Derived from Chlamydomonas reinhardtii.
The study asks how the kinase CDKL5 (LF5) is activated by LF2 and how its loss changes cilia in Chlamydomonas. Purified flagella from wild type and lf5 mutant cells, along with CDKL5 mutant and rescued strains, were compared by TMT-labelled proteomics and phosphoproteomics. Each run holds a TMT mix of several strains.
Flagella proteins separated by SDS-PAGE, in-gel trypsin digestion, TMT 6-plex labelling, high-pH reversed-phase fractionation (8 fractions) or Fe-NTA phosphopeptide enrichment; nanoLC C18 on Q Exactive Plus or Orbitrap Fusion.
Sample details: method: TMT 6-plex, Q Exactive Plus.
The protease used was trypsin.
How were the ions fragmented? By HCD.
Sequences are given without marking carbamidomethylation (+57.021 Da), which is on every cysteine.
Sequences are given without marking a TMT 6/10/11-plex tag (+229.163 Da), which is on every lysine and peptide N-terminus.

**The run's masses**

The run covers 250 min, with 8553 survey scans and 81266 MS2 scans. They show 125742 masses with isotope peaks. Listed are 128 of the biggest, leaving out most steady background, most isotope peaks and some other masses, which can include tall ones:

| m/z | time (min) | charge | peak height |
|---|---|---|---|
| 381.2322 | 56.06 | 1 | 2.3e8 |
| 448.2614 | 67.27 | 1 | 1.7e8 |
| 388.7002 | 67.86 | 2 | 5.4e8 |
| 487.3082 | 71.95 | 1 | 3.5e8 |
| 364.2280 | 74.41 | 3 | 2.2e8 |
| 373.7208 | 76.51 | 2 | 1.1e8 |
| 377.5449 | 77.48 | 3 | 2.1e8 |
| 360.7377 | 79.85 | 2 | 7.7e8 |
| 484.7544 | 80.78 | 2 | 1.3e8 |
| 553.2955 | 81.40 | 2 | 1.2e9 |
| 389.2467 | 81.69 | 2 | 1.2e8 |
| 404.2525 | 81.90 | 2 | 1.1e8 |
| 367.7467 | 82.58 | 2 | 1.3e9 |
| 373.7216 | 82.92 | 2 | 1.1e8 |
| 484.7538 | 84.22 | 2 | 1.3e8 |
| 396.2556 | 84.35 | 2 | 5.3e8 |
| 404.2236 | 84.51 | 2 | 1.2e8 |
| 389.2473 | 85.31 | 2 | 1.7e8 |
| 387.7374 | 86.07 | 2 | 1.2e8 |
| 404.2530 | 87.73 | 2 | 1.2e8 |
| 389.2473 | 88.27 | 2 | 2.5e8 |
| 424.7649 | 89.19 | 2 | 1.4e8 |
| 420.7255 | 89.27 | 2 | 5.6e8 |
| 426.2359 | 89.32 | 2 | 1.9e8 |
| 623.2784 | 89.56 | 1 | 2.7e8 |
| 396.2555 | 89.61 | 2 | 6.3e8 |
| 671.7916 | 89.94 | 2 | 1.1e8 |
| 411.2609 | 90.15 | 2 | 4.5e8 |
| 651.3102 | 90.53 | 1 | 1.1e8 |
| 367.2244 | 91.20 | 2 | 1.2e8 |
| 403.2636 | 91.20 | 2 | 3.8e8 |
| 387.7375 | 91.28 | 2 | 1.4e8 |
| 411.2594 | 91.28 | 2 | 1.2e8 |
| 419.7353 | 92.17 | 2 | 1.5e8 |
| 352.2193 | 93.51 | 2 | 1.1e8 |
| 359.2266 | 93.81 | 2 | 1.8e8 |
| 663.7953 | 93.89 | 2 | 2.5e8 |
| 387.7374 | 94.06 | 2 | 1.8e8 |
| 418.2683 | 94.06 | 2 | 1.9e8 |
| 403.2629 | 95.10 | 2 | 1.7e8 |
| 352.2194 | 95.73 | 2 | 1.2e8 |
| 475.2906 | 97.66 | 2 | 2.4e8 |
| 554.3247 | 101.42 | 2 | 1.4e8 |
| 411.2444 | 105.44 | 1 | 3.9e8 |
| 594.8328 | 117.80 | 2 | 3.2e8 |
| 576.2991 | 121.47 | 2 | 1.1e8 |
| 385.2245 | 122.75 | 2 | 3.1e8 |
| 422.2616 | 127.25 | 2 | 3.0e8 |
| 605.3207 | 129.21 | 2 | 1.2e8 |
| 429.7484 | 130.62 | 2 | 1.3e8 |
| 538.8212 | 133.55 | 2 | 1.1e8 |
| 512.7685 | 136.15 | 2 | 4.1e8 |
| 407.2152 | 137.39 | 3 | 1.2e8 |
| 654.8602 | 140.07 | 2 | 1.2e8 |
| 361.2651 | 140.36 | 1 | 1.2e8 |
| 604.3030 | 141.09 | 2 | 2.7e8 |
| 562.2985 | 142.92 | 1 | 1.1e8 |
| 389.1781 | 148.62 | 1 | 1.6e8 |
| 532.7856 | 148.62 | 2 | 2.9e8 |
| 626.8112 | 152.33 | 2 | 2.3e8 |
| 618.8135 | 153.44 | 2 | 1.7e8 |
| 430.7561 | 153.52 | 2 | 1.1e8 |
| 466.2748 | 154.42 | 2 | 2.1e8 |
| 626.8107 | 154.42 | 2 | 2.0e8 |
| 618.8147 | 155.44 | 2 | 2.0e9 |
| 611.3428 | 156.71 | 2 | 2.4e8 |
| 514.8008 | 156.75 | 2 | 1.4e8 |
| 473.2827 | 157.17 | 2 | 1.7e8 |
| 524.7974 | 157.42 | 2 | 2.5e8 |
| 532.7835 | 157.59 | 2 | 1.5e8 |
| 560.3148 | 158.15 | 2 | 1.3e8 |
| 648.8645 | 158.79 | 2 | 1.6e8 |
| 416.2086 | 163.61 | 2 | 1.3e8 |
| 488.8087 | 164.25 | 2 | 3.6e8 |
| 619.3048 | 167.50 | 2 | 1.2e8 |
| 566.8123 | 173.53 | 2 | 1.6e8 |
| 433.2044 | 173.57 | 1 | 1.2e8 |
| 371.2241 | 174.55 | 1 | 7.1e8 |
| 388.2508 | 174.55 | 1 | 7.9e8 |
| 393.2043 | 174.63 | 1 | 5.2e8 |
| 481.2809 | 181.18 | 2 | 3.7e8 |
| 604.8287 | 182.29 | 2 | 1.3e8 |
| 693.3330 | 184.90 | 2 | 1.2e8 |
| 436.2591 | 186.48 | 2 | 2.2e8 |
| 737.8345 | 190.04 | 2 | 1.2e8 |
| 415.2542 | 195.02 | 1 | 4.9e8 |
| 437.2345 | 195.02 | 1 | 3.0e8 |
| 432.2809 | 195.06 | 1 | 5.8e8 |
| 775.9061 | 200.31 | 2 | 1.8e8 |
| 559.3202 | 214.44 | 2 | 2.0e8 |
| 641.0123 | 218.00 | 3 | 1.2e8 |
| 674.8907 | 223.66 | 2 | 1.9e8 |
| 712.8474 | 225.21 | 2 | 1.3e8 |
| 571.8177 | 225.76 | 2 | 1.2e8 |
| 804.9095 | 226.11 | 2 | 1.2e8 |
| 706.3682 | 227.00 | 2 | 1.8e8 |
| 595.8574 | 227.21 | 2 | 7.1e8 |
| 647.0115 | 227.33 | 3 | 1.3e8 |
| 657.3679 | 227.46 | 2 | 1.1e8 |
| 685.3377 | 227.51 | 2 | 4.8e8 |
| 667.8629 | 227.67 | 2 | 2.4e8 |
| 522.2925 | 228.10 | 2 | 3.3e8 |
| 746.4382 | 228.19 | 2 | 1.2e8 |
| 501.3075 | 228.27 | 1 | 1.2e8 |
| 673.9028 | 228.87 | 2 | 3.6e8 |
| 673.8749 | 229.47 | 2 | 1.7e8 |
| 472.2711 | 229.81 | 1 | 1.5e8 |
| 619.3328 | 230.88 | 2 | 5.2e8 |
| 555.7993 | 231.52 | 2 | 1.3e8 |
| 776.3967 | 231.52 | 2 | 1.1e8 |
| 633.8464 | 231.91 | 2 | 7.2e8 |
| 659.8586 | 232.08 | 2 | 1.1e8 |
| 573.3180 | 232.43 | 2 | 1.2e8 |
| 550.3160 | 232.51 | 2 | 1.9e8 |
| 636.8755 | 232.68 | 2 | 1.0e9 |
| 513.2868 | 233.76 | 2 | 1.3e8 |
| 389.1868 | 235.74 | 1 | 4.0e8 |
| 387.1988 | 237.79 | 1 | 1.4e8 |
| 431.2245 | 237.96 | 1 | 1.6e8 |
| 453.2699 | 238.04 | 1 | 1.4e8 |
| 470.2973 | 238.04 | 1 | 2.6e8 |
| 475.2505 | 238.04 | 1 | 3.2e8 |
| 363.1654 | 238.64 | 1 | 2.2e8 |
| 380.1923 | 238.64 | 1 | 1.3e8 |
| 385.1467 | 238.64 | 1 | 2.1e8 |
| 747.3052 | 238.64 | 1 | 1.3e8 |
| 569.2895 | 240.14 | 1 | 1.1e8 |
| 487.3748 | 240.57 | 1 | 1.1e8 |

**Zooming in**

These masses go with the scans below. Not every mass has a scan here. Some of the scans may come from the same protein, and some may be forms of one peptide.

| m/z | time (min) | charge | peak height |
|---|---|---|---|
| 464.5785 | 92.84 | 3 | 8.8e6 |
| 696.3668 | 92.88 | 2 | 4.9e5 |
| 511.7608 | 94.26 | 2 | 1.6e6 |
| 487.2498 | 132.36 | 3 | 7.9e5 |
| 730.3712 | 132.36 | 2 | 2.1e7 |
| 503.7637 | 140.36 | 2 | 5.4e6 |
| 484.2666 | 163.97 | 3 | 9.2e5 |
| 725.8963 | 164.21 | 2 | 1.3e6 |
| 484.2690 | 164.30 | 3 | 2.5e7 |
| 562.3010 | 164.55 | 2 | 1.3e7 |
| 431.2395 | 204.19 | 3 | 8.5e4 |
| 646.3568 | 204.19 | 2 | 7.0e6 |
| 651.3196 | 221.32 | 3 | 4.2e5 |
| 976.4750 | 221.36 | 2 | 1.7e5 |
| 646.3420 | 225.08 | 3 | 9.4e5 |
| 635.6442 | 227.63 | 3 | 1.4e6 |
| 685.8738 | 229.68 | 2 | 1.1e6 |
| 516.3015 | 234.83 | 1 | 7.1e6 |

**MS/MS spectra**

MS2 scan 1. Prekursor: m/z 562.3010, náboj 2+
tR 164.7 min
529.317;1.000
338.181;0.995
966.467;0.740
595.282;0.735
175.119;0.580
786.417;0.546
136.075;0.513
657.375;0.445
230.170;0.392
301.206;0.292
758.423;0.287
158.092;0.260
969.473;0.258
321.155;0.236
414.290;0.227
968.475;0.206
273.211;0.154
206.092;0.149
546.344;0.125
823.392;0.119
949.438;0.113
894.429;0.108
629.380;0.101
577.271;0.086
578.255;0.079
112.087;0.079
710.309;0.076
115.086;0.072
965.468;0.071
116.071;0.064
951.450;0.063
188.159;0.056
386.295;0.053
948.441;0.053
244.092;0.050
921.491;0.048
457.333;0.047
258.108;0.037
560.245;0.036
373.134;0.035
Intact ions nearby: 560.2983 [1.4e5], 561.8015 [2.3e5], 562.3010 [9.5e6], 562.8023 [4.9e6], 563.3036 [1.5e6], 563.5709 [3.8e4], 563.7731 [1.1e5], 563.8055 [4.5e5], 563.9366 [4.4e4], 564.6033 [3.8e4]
Best hit: ALDQEYR
Confidence: 99%
Source protein: PAS domain-containing protein (CHLRE_08g362050v5, A0A2K3DGK9)
Peak labels:
529.317;1.000 "b3"
338.181;0.995 "y2"
966.467;0.740 "unassigned"
595.282;0.735 "y4"
175.119;0.580 "y1"
786.417;0.546 "b5"
136.075;0.513 "imm. Y"
657.375;0.445 "b4"
230.170;0.392 "tag ion"
301.206;0.292 "b1"
758.423;0.287 "a5"
158.092;0.260 "y1-NH3"
969.473;0.258 "unassigned"
321.155;0.236 "y2-NH3"
414.290;0.227 "b2"
968.475;0.206 "unassigned"
273.211;0.154 "a1"
206.092;0.149 "unassigned"
546.344;0.125 "unassigned"
823.392;0.119 "y6"
949.438;0.113 "unassigned"
894.429;0.108 "unassigned"
629.380;0.101 "a4"
577.271;0.086 "y4-H2O"
578.255;0.079 "y4-NH3"
112.087;0.079 "imm. R-NH3"
710.309;0.076 "y5"
115.086;0.072 "unassigned"
965.468;0.071 "unassigned"
116.071;0.064 "unassigned"
951.450;0.063 "unassigned"
188.159;0.056 "unassigned"
386.295;0.053 "a2"
948.441;0.053 "unassigned"
244.092;0.050 "int DQ"
921.491;0.048 "unassigned"
457.333;0.047 "unassigned"
258.108;0.037 "int QE"
560.245;0.036 "unassigned"
373.134;0.035 "int DQE"

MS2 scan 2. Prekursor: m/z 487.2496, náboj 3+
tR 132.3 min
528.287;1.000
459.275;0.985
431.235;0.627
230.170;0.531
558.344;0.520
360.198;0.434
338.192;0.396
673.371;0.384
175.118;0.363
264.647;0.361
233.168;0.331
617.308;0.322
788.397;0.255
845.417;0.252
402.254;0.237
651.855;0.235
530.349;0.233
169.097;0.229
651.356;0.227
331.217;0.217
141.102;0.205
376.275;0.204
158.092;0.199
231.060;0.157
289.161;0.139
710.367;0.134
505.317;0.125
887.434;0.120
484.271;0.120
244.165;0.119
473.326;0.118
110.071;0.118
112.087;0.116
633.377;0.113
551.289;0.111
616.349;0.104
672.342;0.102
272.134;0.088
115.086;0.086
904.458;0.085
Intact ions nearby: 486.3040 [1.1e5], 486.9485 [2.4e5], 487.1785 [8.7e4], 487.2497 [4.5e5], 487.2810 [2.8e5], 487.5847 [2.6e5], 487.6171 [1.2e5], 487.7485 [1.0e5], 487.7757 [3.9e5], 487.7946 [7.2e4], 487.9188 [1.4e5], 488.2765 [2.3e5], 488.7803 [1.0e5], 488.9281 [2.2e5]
Best hit: TAGVDDGSPAAGGR
Confidence: 95%
Source protein: PAS domain-containing protein (CHLRE_08g362050v5, A0A2K3DGK9)
Peak labels:
528.287;1.000 "y6"
459.275;0.985 "b3"
431.235;0.627 "y5"
230.170;0.531 "tag ion"
558.344;0.520 "b4"
360.198;0.434 "y4"
338.192;0.396 "unassigned"
673.371;0.384 "b5"
175.118;0.363 "y1"
264.647;0.361 "y6 2+"
233.168;0.331 "unassigned"
617.308;0.322 "unassigned"
788.397;0.255 "b6"
845.417;0.252 "b7"
402.254;0.237 "b2"
651.855;0.235 "unassigned"
530.349;0.233 "a4"
169.097;0.229 "int PA"
651.356;0.227 "unassigned"
331.217;0.217 "b1"
141.102;0.205 "int PA-CO"
376.275;0.204 "unassigned"
158.092;0.199 "y1-NH3"
231.060;0.157 "int DD"
289.161;0.139 "y3"
710.367;0.134 "unassigned"
505.317;0.125 "unassigned"
887.434;0.120 "unassigned"
484.271;0.120 "unassigned"
244.165;0.119 "unassigned"
473.326;0.118 "unassigned"
110.071;0.118 "unassigned"
112.087;0.116 "imm. R-NH3"
633.377;0.113 "unassigned"
551.289;0.111 "unassigned"
616.349;0.104 "unassigned"
672.342;0.102 "y8"
272.134;0.088 "y3-NH3"
115.086;0.086 "unassigned"
904.458;0.085 "unassigned"

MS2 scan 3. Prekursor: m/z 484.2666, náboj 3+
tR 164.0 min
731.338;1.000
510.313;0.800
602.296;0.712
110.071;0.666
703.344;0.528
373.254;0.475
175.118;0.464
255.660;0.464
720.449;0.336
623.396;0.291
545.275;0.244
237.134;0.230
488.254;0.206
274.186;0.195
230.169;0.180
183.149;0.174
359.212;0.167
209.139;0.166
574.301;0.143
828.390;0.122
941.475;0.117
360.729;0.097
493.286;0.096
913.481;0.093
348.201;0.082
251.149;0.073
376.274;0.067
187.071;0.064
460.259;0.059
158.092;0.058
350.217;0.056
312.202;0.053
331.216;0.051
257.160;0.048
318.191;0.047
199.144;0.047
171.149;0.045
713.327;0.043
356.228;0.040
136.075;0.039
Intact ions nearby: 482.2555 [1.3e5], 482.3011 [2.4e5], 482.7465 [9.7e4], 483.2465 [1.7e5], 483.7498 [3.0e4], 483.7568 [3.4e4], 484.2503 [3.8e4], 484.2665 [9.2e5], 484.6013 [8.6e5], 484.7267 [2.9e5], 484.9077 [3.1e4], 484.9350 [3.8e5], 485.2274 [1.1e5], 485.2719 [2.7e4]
Best hit: EEGGEPLHVVR
Confidence: 99%
Source protein: PAS domain-containing protein (CHLRE_08g362050v5, A0A2K3DGK9)
Peak labels:
731.338;1.000 "b5"
510.313;0.800 "y4"
602.296;0.712 "b4"
110.071;0.666 "imm. H"
703.344;0.528 "a5"
373.254;0.475 "y3"
175.118;0.464 "y1"
255.660;0.464 "y4 2+"
720.449;0.336 "y6"
623.396;0.291 "y5"
545.275;0.244 "b3"
237.134;0.230 "int HV"
488.254;0.206 "b2"
274.186;0.195 "y2"
230.169;0.180 "tag ion"
183.149;0.174 "unassigned"
359.212;0.167 "b1"
209.139;0.166 "int HV-CO"
574.301;0.143 "a4"
828.390;0.122 "b6"
941.475;0.117 "b7"
360.729;0.097 "y6 2+"
493.286;0.096 "y4-NH3"
913.481;0.093 "a7"
348.201;0.082 "int PLH"
251.149;0.073 "int LH"
376.274;0.067 "unassigned"
187.071;0.064 "int EG"
460.259;0.059 "a2"
158.092;0.058 "y1-NH3"
350.217;0.056 "int LHV"
312.202;0.053 "y5 2+"
331.216;0.051 "a1"
257.160;0.048 "y2-NH3"
318.191;0.047 "unassigned"
199.144;0.047 "int VV"
171.149;0.045 "int VV-CO"
713.327;0.043 "b5-H2O"
356.228;0.040 "y3-NH3"
136.075;0.039 "unassigned"

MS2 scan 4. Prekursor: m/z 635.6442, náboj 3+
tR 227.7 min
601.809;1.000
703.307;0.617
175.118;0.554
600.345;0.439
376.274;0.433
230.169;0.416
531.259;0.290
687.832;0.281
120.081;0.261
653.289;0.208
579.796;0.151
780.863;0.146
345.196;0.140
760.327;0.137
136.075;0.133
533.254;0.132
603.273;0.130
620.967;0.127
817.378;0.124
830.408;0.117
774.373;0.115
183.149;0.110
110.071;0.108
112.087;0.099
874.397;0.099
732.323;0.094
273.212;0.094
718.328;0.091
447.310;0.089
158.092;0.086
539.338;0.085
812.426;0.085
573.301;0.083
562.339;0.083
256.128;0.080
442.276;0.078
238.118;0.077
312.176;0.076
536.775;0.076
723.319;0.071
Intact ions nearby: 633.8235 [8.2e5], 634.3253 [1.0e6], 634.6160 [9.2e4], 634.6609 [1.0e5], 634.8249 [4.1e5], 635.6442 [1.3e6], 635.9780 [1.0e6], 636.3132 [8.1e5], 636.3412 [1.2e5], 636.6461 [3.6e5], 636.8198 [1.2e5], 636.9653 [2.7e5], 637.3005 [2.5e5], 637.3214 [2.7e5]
Best hit: DADGDGPTLPDGTPIGR with a sodium ion in place of a proton (+21.982 Da) (unlocalised)
Confidence: 40%
Source protein: PAS domain-containing protein (CHLRE_08g362050v5, A0A2K3DGK9), if the peptide is right
Peak labels:
601.809;1.000 "y12 2+"
703.307;0.617 "b5"
175.118;0.554 "y1"
600.345;0.439 "y6"
376.274;0.433 "unassigned"
230.169;0.416 "tag ion"
531.259;0.290 "b3"
687.832;0.281 "y14 2+"
120.081;0.261 "unassigned"
653.289;0.208 "unassigned"
579.796;0.151 "unassigned"
780.863;0.146 "y16 2+"
345.196;0.140 "b1"
760.327;0.137 "b6"
136.075;0.133 "unassigned"
533.254;0.132 "unassigned"
603.273;0.130 "int PTLPD[Cation:Na]G"
620.967;0.127 "unassigned"
817.378;0.124 "y8-NH3"
830.408;0.117 "unassigned"
774.373;0.115 "unassigned"
183.149;0.110 "unassigned"
110.071;0.108 "unassigned"
112.087;0.099 "imm. R-NH3"
874.397;0.099 "unassigned"
732.323;0.094 "unassigned"
273.212;0.094 "unassigned"
718.328;0.091 "unassigned"
447.310;0.089 "unassigned"
158.092;0.086 "y1-NH3"
539.338;0.085 "unassigned"
812.426;0.085 "unassigned"
573.301;0.083 "y11 2+"
562.339;0.083 "unassigned"
256.128;0.080 "int GPT"
442.276;0.078 "y4"
238.118;0.077 "int GPT-H2O"
312.176;0.076 "unassigned"
536.775;0.076 "unassigned"
723.319;0.071 "unassigned"

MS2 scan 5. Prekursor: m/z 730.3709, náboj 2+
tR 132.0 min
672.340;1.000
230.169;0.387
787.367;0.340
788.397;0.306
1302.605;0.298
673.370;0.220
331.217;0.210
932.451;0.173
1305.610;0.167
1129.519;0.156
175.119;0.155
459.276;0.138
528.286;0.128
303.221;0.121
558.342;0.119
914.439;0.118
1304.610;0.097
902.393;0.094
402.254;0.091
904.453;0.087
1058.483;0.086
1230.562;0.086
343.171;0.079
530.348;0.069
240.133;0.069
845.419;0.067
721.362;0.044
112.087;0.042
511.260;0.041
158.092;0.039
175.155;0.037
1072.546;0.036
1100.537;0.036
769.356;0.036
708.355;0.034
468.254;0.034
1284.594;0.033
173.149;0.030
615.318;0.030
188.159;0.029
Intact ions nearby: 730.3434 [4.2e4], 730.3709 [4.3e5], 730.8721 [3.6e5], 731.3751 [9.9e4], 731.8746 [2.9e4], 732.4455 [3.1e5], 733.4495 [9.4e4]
Same neutral mass as scan 2, at another charge and at about the same time. The peaks in common include that scan's b3, b4, b5, b6, b7, y1, y6 and y8.
Best hit: TAGVDDGSPAAGGR
Confidence: 99%
Source protein: PAS domain-containing protein (CHLRE_08g362050v5, A0A2K3DGK9)
Peak labels:
672.340;1.000 "y8"
230.169;0.387 "tag ion"
787.367;0.340 "y9"
788.397;0.306 "b6"
1302.605;0.298 "unassigned"
673.370;0.220 "b5"
331.217;0.210 "b1"
932.451;0.173 "b8"
1305.610;0.167 "unassigned"
1129.519;0.156 "y13"
175.119;0.155 "y1"
459.276;0.138 "b3"
528.286;0.128 "y6"
303.221;0.121 "a1"
558.342;0.119 "b4"
914.439;0.118 "b8-H2O"
1304.610;0.097 "unassigned"
902.393;0.094 "y10"
402.254;0.091 "b2"
904.453;0.087 "a8"
1058.483;0.086 "y12"
1230.562;0.086 "unassigned"
343.171;0.079 "y4-NH3"
530.348;0.069 "a4"
240.133;0.069 "int PAA"
845.419;0.067 "b7"
721.362;0.044 "p-H2O 2+"
112.087;0.042 "imm. R-NH3"
511.260;0.041 "y6-NH3"
158.092;0.039 "y1-NH3"
175.155;0.037 "unassigned"
1072.546;0.036 "a10"
1100.537;0.036 "b10"
769.356;0.036 "y9-H2O"
708.355;0.034 "unassigned"
468.254;0.034 "unassigned"
1284.594;0.033 "unassigned"
173.149;0.030 "unassigned"
615.318;0.030 "y7"
188.159;0.029 "unassigned"

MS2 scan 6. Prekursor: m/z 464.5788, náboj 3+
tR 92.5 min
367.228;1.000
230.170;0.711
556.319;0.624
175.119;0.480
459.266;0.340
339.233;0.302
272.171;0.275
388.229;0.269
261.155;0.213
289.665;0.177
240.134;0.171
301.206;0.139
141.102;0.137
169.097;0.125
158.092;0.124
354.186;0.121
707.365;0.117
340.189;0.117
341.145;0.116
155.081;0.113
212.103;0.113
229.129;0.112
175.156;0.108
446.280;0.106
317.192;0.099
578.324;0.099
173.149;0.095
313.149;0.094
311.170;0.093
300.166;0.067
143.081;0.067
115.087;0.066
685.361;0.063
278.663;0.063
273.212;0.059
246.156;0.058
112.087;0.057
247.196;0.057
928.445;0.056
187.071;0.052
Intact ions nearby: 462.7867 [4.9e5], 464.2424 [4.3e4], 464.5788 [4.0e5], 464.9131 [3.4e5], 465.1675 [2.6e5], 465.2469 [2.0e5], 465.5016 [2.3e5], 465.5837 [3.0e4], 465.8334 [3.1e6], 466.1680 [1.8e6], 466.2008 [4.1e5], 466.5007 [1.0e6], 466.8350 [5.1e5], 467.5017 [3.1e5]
Best hit: HPGGEEPAAAAR
Confidence: 99%
Source protein: PAS domain-containing protein (CHLRE_08g362050v5, A0A2K3DGK9)
Peak labels:
367.228;1.000 "b1"
230.170;0.711 "tag ion"
556.319;0.624 "y6"
175.119;0.480 "y1"
459.266;0.340 "y5"
339.233;0.302 "a1"
272.171;0.275 "unassigned"
388.229;0.269 "y4"
261.155;0.213 "b3 2+"
289.665;0.177 "b4 2+"
240.134;0.171 "int PAA"
301.206;0.139 "unassigned"
141.102;0.137 "int PA-CO"
169.097;0.125 "int PA"
158.092;0.124 "y1-NH3"
354.186;0.121 "b5 2+"
707.365;0.117 "b5"
340.189;0.117 "unassigned"
341.145;0.116 "int PGGE"
155.081;0.113 "int PG"
212.103;0.113 "int PGG"
229.129;0.112 "y2-NH3"
175.156;0.108 "unassigned"
446.280;0.106 "unassigned"
317.192;0.099 "y3"
578.324;0.099 "b4"
173.149;0.095 "unassigned"
313.149;0.094 "unassigned"
311.170;0.093 "int PAAA"
300.166;0.067 "y3-NH3"
143.081;0.067 "int AA"
115.087;0.066 "int AA-CO"
685.361;0.063 "y7"
278.663;0.063 "y6 2+"
273.212;0.059 "unassigned"
246.156;0.058 "y2"
112.087;0.057 "imm. R-NH3"
247.196;0.057 "unassigned"
928.445;0.056 "y10"
187.071;0.052 "int GE"

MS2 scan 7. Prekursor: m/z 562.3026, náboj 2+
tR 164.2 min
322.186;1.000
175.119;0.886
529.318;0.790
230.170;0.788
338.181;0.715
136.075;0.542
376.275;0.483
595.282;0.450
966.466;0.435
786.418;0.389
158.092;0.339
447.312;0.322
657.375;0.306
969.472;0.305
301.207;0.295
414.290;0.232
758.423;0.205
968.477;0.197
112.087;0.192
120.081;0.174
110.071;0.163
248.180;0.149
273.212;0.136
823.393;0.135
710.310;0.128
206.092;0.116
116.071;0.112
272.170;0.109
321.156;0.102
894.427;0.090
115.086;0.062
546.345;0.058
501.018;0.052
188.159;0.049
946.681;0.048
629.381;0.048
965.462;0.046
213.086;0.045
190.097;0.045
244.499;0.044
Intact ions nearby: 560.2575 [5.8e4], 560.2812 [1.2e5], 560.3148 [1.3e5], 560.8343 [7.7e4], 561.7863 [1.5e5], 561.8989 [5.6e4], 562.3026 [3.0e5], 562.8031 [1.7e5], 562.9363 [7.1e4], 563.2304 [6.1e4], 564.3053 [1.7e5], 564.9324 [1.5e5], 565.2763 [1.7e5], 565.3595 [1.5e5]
Same precursor as scan 1. The peaks in common include scan 1's b3, b4, b5, y1, y2, y4, y5 and y6.
Best hit: ALDQEYR
Confidence: 99%
Source protein: PAS domain-containing protein (CHLRE_08g362050v5, A0A2K3DGK9)
Peak labels:
322.186;1.000 "unassigned"
175.119;0.886 "y1"
529.318;0.790 "b3"
230.170;0.788 "tag ion"
338.181;0.715 "y2"
136.075;0.542 "imm. Y"
376.275;0.483 "unassigned"
595.282;0.450 "y4"
966.466;0.435 "unassigned"
786.418;0.389 "b5"
158.092;0.339 "y1-NH3"
447.312;0.322 "unassigned"
657.375;0.306 "b4"
969.472;0.305 "unassigned"
301.207;0.295 "b1"
414.290;0.232 "b2"
758.423;0.205 "a5"
968.477;0.197 "unassigned"
112.087;0.192 "imm. R-NH3"
120.081;0.174 "unassigned"
110.071;0.163 "unassigned"
248.180;0.149 "unassigned"
273.212;0.136 "a1"
823.393;0.135 "y6"
710.310;0.128 "y5"
206.092;0.116 "unassigned"
116.071;0.112 "unassigned"
272.170;0.109 "unassigned"
321.156;0.102 "y2-NH3"
894.427;0.090 "unassigned"
115.086;0.062 "unassigned"
546.345;0.058 "unassigned"
501.018;0.052 "unassigned"
188.159;0.049 "unassigned"
946.681;0.048 "unassigned"
629.381;0.048 "a4"
965.462;0.046 "unassigned"
213.086;0.045 "unassigned"
190.097;0.045 "unassigned"
244.499;0.044 "unassigned"

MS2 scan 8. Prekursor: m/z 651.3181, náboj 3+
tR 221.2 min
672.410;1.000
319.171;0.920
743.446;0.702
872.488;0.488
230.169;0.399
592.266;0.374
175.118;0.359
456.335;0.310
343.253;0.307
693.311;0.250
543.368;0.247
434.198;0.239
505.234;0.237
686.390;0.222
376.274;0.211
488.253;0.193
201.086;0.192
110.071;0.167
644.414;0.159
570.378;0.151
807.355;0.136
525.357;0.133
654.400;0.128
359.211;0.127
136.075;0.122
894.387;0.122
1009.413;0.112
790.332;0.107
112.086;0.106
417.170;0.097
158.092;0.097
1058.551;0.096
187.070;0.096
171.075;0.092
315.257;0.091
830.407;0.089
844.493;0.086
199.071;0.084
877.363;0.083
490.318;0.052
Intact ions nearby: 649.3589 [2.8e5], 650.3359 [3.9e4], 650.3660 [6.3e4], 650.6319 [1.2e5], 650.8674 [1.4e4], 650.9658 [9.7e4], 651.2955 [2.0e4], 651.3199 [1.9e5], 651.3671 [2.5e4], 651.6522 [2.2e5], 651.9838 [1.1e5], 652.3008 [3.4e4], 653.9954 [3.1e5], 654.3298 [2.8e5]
Best hit: LISEAEADSNTSADGSR
Confidence: 99%
Source protein: PAS domain-containing protein (CHLRE_08g362050v5, A0A2K3DGK9)
Peak labels:
672.410;1.000 "b4"
319.171;0.920 "y3"
743.446;0.702 "b5"
872.488;0.488 "b6"
230.169;0.399 "tag ion"
592.266;0.374 "y6"
175.118;0.359 "y1"
456.335;0.310 "b2"
343.253;0.307 "b1"
693.311;0.250 "y7"
543.368;0.247 "b3"
434.198;0.239 "y4"
505.234;0.237 "y5"
686.390;0.222 "unassigned"
376.274;0.211 "unassigned"
488.253;0.193 "unassigned"
201.086;0.192 "int EA"
110.071;0.167 "unassigned"
644.414;0.159 "a4"
570.378;0.151 "unassigned"
807.355;0.136 "y8"
525.357;0.133 "b3-H2O"
654.400;0.128 "b4-H2O"
359.211;0.127 "unassigned"
136.075;0.122 "unassigned"
894.387;0.122 "y9"
1009.413;0.112 "y10"
790.332;0.107 "y8-NH3"
112.086;0.106 "imm. R-NH3"
417.170;0.097 "y4-NH3"
158.092;0.097 "y1-NH3"
1058.551;0.096 "b8"
187.070;0.096 "int AD"
171.075;0.092 "unassigned"
315.257;0.091 "a1"
830.407;0.089 "unassigned"
844.493;0.086 "a6"
199.071;0.084 "unassigned"
877.363;0.083 "y9-NH3"
490.318;0.052 "unassigned"

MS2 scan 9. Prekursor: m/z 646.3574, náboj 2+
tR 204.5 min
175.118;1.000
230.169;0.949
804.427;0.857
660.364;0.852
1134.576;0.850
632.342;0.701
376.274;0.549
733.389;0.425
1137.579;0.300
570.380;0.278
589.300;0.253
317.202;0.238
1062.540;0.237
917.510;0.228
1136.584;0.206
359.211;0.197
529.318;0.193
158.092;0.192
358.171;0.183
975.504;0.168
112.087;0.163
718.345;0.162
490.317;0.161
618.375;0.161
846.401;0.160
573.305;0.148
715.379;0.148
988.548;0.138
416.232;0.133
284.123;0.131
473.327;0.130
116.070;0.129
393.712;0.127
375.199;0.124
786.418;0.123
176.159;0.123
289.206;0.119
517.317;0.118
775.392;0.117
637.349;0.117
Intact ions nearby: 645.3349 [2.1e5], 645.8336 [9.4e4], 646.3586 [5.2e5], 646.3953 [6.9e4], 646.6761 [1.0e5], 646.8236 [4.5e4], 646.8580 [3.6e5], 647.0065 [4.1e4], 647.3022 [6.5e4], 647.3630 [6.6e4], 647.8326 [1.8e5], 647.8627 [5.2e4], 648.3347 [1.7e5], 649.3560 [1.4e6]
Best hit: SSLDTAIAER
Confidence: 99%
Source protein: PAS domain-containing protein (CHLRE_08g362050v5, A0A2K3DGK9)
Peak labels:
175.118;1.000 "y1"
230.169;0.949 "tag ion"
804.427;0.857 "b6"
660.364;0.852 "y6"
1134.576;0.850 "unassigned"
632.342;0.701 "b4"
376.274;0.549 "unassigned"
733.389;0.425 "b5"
1137.579;0.300 "unassigned"
570.380;0.278 "unassigned"
589.300;0.253 "unassigned"
317.202;0.238 "b1"
1062.540;0.237 "unassigned"
917.510;0.228 "b7"
1136.584;0.206 "unassigned"
359.211;0.197 "unassigned"
529.318;0.193 "unassigned"
158.092;0.192 "y1-NH3"
358.171;0.183 "y3-NH3"
975.504;0.168 "y9"
112.087;0.163 "imm. R-NH3"
718.345;0.162 "unassigned"
490.317;0.161 "unassigned"
618.375;0.161 "unassigned"
846.401;0.160 "unassigned"
573.305;0.148 "unassigned"
715.379;0.148 "b5-H2O"
988.548;0.138 "b8"
416.232;0.133 "unassigned"
284.123;0.131 "unassigned"
473.327;0.130 "unassigned"
116.070;0.129 "unassigned"
393.712;0.127 "unassigned"
375.199;0.124 "y3"
786.418;0.123 "b6-H2O"
176.159;0.123 "unassigned"
289.206;0.119 "a1"
517.317;0.118 "b3"
775.392;0.117 "y7"
637.349;0.117 "p-H2O 2+"

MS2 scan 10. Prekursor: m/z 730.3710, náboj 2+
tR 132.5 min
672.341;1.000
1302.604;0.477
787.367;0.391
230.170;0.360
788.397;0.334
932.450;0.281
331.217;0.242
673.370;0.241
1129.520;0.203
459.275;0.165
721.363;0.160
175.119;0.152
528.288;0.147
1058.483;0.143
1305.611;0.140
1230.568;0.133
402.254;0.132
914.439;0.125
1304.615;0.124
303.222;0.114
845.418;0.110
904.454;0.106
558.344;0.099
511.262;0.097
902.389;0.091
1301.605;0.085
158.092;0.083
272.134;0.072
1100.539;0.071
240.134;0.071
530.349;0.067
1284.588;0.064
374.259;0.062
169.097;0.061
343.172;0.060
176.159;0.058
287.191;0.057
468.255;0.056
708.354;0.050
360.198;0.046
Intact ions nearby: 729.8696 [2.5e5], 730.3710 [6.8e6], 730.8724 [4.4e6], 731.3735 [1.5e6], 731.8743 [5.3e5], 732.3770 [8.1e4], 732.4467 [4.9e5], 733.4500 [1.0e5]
The same precursor as scan 5. The peaks in common include scan 5's b10, y1, y6, y8, y9, y10, y12 and y13.
Best hit: TAGVDDGSPAAGGR
Confidence: 98%
Source protein: PAS domain-containing protein (CHLRE_08g362050v5, A0A2K3DGK9)
Peak labels:
672.341;1.000 "y8"
1302.604;0.477 "unassigned"
787.367;0.391 "y9"
230.170;0.360 "tag ion"
788.397;0.334 "b6"
932.450;0.281 "b8"
331.217;0.242 "b1"
673.370;0.241 "b5"
1129.520;0.203 "y13"
459.275;0.165 "b3"
721.363;0.160 "p-H2O 2+"
175.119;0.152 "y1"
528.288;0.147 "y6"
1058.483;0.143 "y12"
1305.611;0.140 "unassigned"
1230.568;0.133 "unassigned"
402.254;0.132 "b2"
914.439;0.125 "b8-H2O"
1304.615;0.124 "unassigned"
303.222;0.114 "a1"
845.418;0.110 "b7"
904.454;0.106 "a8"
558.344;0.099 "b4"
511.262;0.097 "y6-NH3"
902.389;0.091 "y10"
1301.605;0.085 "unassigned"
158.092;0.083 "y1-NH3"
272.134;0.072 "y3-NH3"
1100.539;0.071 "b10"
240.134;0.071 "int PAA"
530.349;0.067 "a4"
1284.588;0.064 "unassigned"
374.259;0.062 "a2"
169.097;0.061 "int PA"
343.172;0.060 "y4-NH3"
176.159;0.058 "unassigned"
287.191;0.057 "unassigned"
468.255;0.056 "unassigned"
708.354;0.050 "unassigned"
360.198;0.046 "y4"

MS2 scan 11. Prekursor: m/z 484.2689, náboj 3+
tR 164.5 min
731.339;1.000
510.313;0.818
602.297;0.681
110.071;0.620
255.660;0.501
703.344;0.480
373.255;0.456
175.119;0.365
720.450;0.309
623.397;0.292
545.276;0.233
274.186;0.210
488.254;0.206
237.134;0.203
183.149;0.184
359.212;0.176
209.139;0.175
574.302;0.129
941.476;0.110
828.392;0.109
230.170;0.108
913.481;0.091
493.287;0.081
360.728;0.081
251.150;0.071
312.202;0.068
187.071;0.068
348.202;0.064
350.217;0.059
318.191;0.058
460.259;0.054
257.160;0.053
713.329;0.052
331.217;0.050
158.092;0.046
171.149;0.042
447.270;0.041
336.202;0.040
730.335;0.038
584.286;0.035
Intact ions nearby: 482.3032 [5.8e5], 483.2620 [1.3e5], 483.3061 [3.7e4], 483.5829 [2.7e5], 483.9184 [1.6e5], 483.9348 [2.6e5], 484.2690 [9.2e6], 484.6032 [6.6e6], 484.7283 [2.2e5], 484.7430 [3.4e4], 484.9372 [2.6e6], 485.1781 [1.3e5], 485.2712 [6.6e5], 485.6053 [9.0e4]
The same precursor as scan 3. Shared peaks include scan 3's y2, y3, y4, y4 2+, y5, y5 2+, y6 and y6 2+.
Best hit: EEGGEPLHVVR
Confidence: 99%
Source protein: PAS domain-containing protein (CHLRE_08g362050v5, A0A2K3DGK9)
Peak labels:
731.339;1.000 "b5"
510.313;0.818 "y4"
602.297;0.681 "b4"
110.071;0.620 "imm. H"
255.660;0.501 "y4 2+"
703.344;0.480 "a5"
373.255;0.456 "y3"
175.119;0.365 "y1"
720.450;0.309 "y6"
623.397;0.292 "y5"
545.276;0.233 "b3"
274.186;0.210 "y2"
488.254;0.206 "b2"
237.134;0.203 "int HV"
183.149;0.184 "unassigned"
359.212;0.176 "b1"
209.139;0.175 "int HV-CO"
574.302;0.129 "a4"
941.476;0.110 "b7"
828.392;0.109 "b6"
230.170;0.108 "tag ion"
913.481;0.091 "a7"
493.287;0.081 "y4-NH3"
360.728;0.081 "y6 2+"
251.150;0.071 "int LH"
312.202;0.068 "y5 2+"
187.071;0.068 "int EG"
348.202;0.064 "int PLH"
350.217;0.059 "int LHV"
318.191;0.058 "unassigned"
460.259;0.054 "a2"
257.160;0.053 "y2-NH3"
713.329;0.052 "b5-H2O"
331.217;0.050 "a1"
158.092;0.046 "y1-NH3"
171.149;0.042 "unassigned"
447.270;0.041 "int PLHV"
336.202;0.040 "int HVV"
730.335;0.038 "unassigned"
584.286;0.035 "b4-H2O"

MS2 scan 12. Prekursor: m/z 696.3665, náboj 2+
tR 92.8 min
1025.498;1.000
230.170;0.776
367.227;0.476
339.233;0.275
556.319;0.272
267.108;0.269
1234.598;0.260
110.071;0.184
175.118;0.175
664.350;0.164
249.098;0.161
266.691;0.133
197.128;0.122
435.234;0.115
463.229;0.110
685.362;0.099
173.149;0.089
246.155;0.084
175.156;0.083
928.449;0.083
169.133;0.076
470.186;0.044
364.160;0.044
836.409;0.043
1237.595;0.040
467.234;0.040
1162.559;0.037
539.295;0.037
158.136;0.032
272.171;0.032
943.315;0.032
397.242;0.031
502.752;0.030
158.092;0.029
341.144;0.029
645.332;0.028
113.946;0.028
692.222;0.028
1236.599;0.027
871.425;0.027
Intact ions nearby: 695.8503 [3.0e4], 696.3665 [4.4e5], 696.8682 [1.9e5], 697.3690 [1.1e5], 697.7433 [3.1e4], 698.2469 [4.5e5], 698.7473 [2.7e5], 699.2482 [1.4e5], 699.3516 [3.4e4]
The same neutral mass as scan 6, at another charge and at about the same time. Shared peaks include that scan's b1, y1, y2, y6, y7 and y10.
Best hit: HPGGEEPAAAAR
Confidence: 99%
Source protein: PAS domain-containing protein (CHLRE_08g362050v5, A0A2K3DGK9)
Peak labels:
1025.498;1.000 "y11"
230.170;0.776 "tag ion"
367.227;0.476 "b1"
339.233;0.275 "a1"
556.319;0.272 "y6"
267.108;0.269 "unassigned"
1234.598;0.260 "unassigned"
110.071;0.184 "imm. H"
175.118;0.175 "y1"
664.350;0.164 "unassigned"
249.098;0.161 "unassigned"
266.691;0.133 "unassigned"
197.128;0.122 "unassigned"
435.234;0.115 "unassigned"
463.229;0.110 "unassigned"
685.362;0.099 "y7"
173.149;0.089 "unassigned"
246.155;0.084 "y2"
175.156;0.083 "unassigned"
928.449;0.083 "y10"
169.133;0.076 "unassigned"
470.186;0.044 "int PGGEE"
364.160;0.044 "unassigned"
836.409;0.043 "b6"
1237.595;0.040 "unassigned"
467.234;0.040 "b7 2+"
1162.559;0.037 "unassigned"
539.295;0.037 "y6-NH3"
158.136;0.032 "unassigned"
272.171;0.032 "unassigned"
943.315;0.032 "unassigned"
397.242;0.031 "unassigned"
502.752;0.030 "b8 2+"
158.092;0.029 "y1-NH3"
341.144;0.029 "int PGGE"
645.332;0.028 "unassigned"
113.946;0.028 "unassigned"
692.222;0.028 "unassigned"
1236.599;0.027 "unassigned"
871.425;0.027 "y9"

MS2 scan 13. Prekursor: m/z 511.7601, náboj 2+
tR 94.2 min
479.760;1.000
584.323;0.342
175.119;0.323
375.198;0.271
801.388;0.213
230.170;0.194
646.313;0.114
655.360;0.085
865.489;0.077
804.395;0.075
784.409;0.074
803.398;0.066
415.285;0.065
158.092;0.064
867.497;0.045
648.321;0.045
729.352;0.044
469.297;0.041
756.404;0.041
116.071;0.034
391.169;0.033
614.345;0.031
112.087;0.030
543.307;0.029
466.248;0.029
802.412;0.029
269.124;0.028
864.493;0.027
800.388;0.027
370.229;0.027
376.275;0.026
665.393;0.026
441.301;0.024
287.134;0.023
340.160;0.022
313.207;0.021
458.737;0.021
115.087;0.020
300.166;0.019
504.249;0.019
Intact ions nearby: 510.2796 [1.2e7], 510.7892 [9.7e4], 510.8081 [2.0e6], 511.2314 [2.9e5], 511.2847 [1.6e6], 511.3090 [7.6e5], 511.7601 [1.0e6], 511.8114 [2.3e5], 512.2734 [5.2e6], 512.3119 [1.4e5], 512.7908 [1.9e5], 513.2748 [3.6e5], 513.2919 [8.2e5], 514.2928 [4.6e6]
Best hit: M[Oxidation]GVDAER
Confidence: 99%
Source protein: PAS domain-containing protein (CHLRE_08g362050v5, A0A2K3DGK9)
Peak labels:
479.760;1.000 "p-CH4SO 2+"
584.323;0.342 "b4-CH4SO"
175.119;0.323 "y1"
375.198;0.271 "y3"
801.388;0.213 "unassigned"
230.170;0.194 "tag ion"
646.313;0.114 "y6"
655.360;0.085 "b5-CH4SO"
865.489;0.077 "unassigned"
804.395;0.075 "unassigned"
784.409;0.074 "b6-CH4SO"
803.398;0.066 "unassigned"
415.285;0.065 "unassigned"
158.092;0.064 "y1-NH3"
867.497;0.045 "unassigned"
648.321;0.045 "b4"
729.352;0.044 "unassigned"
469.297;0.041 "b3-CH4SO"
756.404;0.041 "unassigned"
116.071;0.034 "unassigned"
391.169;0.033 "unassigned"
614.345;0.031 "unassigned"
112.087;0.030 "imm. R-NH3"
543.307;0.029 "unassigned"
466.248;0.029 "unassigned"
802.412;0.029 "unassigned"
269.124;0.028 "unassigned"
864.493;0.027 "unassigned"
800.388;0.027 "unassigned"
370.229;0.027 "b2-CH4SO"
376.275;0.026 "unassigned"
665.393;0.026 "unassigned"
441.301;0.024 "unassigned"
287.134;0.023 "y2-NH3"
340.160;0.022 "unassigned"
313.207;0.021 "unassigned"
458.737;0.021 "unassigned"
115.087;0.020 "unassigned"
300.166;0.019 "unassigned"
504.249;0.019 "unassigned"

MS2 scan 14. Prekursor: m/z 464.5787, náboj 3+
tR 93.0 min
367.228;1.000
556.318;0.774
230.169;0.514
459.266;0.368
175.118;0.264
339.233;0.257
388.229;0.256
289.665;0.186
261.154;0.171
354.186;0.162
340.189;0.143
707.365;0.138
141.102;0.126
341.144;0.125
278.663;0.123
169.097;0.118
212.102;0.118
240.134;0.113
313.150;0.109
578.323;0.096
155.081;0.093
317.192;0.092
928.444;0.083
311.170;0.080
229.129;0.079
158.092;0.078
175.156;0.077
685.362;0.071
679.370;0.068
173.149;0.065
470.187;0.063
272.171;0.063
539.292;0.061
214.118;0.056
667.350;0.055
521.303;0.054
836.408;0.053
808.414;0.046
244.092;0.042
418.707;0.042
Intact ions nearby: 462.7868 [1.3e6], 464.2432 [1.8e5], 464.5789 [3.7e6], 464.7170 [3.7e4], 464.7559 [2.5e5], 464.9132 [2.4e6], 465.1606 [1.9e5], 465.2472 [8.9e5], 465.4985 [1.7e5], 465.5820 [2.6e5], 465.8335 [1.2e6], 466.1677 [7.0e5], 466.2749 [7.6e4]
The same precursor as scan 6. Shared peaks include that scan's y1, y3, y4, y5, y6, y6 2+, y7 and y10.
Best hit: HPGGEEPAAAAR
Confidence: 99%
Source protein: PAS domain-containing protein (CHLRE_08g362050v5, A0A2K3DGK9)
Peak labels:
367.228;1.000 "b1"
556.318;0.774 "y6"
230.169;0.514 "tag ion"
459.266;0.368 "y5"
175.118;0.264 "y1"
339.233;0.257 "a1"
388.229;0.256 "y4"
289.665;0.186 "b4 2+"
261.154;0.171 "b3 2+"
354.186;0.162 "b5 2+"
340.189;0.143 "unassigned"
707.365;0.138 "b5"
141.102;0.126 "int PA-CO"
341.144;0.125 "int PGGE"
278.663;0.123 "y6 2+"
169.097;0.118 "int PA"
212.102;0.118 "int PGG"
240.134;0.113 "int PAA"
313.150;0.109 "unassigned"
578.323;0.096 "b4"
155.081;0.093 "int PG"
317.192;0.092 "y3"
928.444;0.083 "y10"
311.170;0.080 "int PAAA"
229.129;0.079 "y2-NH3"
158.092;0.078 "y1-NH3"
175.156;0.077 "unassigned"
685.362;0.071 "y7"
679.370;0.068 "a5"
173.149;0.065 "unassigned"
470.187;0.063 "int PGGEE"
272.171;0.063 "unassigned"
539.292;0.061 "y6-NH3"
214.118;0.056 "int AAA"
667.350;0.055 "y7-H2O"
521.303;0.054 "b3"
836.408;0.053 "b6"
808.414;0.046 "a6"
244.092;0.042 "int GGE"
418.707;0.042 "b6 2+"

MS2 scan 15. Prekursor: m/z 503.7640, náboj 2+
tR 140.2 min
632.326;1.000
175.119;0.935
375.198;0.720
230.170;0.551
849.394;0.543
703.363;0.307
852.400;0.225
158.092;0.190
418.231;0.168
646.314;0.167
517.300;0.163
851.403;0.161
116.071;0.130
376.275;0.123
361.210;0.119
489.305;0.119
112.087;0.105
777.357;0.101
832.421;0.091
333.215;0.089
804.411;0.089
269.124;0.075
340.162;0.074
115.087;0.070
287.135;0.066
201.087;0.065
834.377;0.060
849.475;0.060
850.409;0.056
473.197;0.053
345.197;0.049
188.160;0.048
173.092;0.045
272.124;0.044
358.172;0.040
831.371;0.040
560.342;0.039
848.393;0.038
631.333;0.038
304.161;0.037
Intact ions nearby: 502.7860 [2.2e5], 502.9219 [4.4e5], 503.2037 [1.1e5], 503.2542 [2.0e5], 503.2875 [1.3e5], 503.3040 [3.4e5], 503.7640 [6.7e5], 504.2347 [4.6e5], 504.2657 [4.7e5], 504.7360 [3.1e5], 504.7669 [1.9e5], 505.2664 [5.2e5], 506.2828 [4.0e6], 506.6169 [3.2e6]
Against scan 13, the neutral mass is about 15.99 Da lighter. Shared peaks include scan 13's y1, y3 and y6. Shifted by that mass: that scan's b4 to 632.33.
Best hit: MGVDAER
Confidence: 99%
Source protein: PAS domain-containing protein (CHLRE_08g362050v5, A0A2K3DGK9)
Peak labels:
632.326;1.000 "b4"
175.119;0.935 "y1"
375.198;0.720 "y3"
230.170;0.551 "tag ion"
849.394;0.543 "unassigned"
703.363;0.307 "b5"
852.400;0.225 "unassigned"
158.092;0.190 "y1-NH3"
418.231;0.168 "b2"
646.314;0.167 "y6"
517.300;0.163 "b3"
851.403;0.161 "unassigned"
116.071;0.130 "unassigned"
376.275;0.123 "unassigned"
361.210;0.119 "b1"
489.305;0.119 "a3"
112.087;0.105 "imm. R-NH3"
777.357;0.101 "unassigned"
832.421;0.091 "unassigned"
333.215;0.089 "a1"
804.411;0.089 "unassigned"
269.124;0.075 "unassigned"
340.162;0.074 "unassigned"
115.087;0.070 "unassigned"
287.135;0.066 "y2-NH3"
201.087;0.065 "int AE"
834.377;0.060 "unassigned"
849.475;0.060 "unassigned"
850.409;0.056 "unassigned"
473.197;0.053 "y4-NH3"
345.197;0.049 "unassigned"
188.160;0.048 "unassigned"
173.092;0.045 "int AE-CO"
272.124;0.044 "int GVD"
358.172;0.040 "y3-NH3"
831.371;0.040 "unassigned"
560.342;0.039 "unassigned"
848.393;0.038 "unassigned"
631.333;0.038 "unassigned"
304.161;0.037 "y2"

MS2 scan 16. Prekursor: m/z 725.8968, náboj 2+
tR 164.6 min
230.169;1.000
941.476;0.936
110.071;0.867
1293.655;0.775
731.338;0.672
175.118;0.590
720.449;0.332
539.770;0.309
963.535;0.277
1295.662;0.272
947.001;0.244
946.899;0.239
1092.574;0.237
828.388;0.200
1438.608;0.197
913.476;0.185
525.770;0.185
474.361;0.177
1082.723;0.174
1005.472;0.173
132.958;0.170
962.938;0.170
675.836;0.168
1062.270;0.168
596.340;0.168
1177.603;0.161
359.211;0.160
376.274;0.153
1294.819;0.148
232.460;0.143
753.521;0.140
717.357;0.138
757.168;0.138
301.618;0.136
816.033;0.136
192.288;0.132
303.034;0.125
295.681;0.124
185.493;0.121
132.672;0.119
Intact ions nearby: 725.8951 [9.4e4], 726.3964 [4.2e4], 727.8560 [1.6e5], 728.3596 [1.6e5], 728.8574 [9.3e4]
Same neutral mass as scan 3, in a different charge state. Shared peaks include that scan's b1, b5, b6, b7, y1 and y6.
Best hit: EEGGEPLHVVR
Confidence: 99%
Source protein: PAS domain-containing protein (CHLRE_08g362050v5, A0A2K3DGK9)
Peak labels:
230.169;1.000 "tag ion"
941.476;0.936 "b7"
110.071;0.867 "imm. H"
1293.655;0.775 "unassigned"
731.338;0.672 "b5"
175.118;0.590 "y1"
720.449;0.332 "y6"
539.770;0.309 "b8 2+"
963.535;0.277 "y9"
1295.662;0.272 "unassigned"
947.001;0.244 "unassigned"
946.899;0.239 "unassigned"
1092.574;0.237 "y10"
828.388;0.200 "b6"
1438.608;0.197 "unassigned"
913.476;0.185 "a7"
525.770;0.185 "unassigned"
474.361;0.177 "unassigned"
1082.723;0.174 "unassigned"
1005.472;0.173 "unassigned"
132.958;0.170 "unassigned"
962.938;0.170 "unassigned"
675.836;0.168 "unassigned"
1062.270;0.168 "unassigned"
596.340;0.168 "unassigned"
1177.603;0.161 "b9"
359.211;0.160 "b1"
376.274;0.153 "unassigned"
1294.819;0.148 "unassigned"
232.460;0.143 "unassigned"
753.521;0.140 "unassigned"
717.357;0.138 "unassigned"
757.168;0.138 "unassigned"
301.618;0.136 "unassigned"
816.033;0.136 "unassigned"
192.288;0.132 "unassigned"
303.034;0.125 "unassigned"
295.681;0.124 "unassigned"
185.493;0.121 "unassigned"
132.672;0.119 "unassigned"

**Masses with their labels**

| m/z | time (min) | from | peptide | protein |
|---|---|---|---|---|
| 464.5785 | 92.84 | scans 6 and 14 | HPGGEEPAAAAR | PAS domain-containing protein (A0A2K3DGK9) |
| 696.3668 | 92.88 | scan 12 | HPGGEEPAAAAR | PAS domain-containing protein (A0A2K3DGK9) |
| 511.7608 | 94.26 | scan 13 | M[Oxidation]GVDAER | PAS domain-containing protein (A0A2K3DGK9) |
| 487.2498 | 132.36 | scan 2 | TAGVDDGSPAAGGR | PAS domain-containing protein (A0A2K3DGK9) |
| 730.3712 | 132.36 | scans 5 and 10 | TAGVDDGSPAAGGR | PAS domain-containing protein (A0A2K3DGK9) |
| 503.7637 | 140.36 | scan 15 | MGVDAER | PAS domain-containing protein (A0A2K3DGK9) |
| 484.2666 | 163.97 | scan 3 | EEGGEPLHVVR | PAS domain-containing protein (A0A2K3DGK9) |
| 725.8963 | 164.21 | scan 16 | EEGGEPLHVVR | PAS domain-containing protein (A0A2K3DGK9) |
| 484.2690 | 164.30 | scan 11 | EEGGEPLHVVR | PAS domain-containing protein (A0A2K3DGK9) |
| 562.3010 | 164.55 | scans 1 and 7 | ALDQEYR | PAS domain-containing protein (A0A2K3DGK9) |
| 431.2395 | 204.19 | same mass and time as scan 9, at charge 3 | SSLDTAIAER | PAS domain-containing protein (A0A2K3DGK9) |
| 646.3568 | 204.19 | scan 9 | SSLDTAIAER | PAS domain-containing protein (A0A2K3DGK9) |
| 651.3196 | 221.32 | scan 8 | LISEAEADSNTSADGSR | PAS domain-containing protein (A0A2K3DGK9) |
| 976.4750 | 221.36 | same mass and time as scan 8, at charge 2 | LISEAEADSNTSADGSR | PAS domain-containing protein (A0A2K3DGK9) |
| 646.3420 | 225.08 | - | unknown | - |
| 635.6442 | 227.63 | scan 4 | DADGDGPTLPDGTPIGR and a sodium ion in place of a proton (+21.982 Da), position not fixed by the fragments (only a guess) | PAS domain-containing protein (A0A2K3DGK9), if the peptide is right |
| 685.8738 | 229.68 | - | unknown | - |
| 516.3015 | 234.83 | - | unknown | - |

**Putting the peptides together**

- Scans 1, 2, 3, 5, 6, 7, 8, 9, 10, 11, 12, 13, 14, 15 and 16: 7 peptides of PAS domain-containing protein (CHLRE_08g362050v5, A0A2K3DGK9). These scans cover residues 815-831, 1014-1027, 1053-1063, 1067-1076, 1892-1903, 2038-2044 and 2510-2516 of its 2854 residues. Scan 4 may belong here too.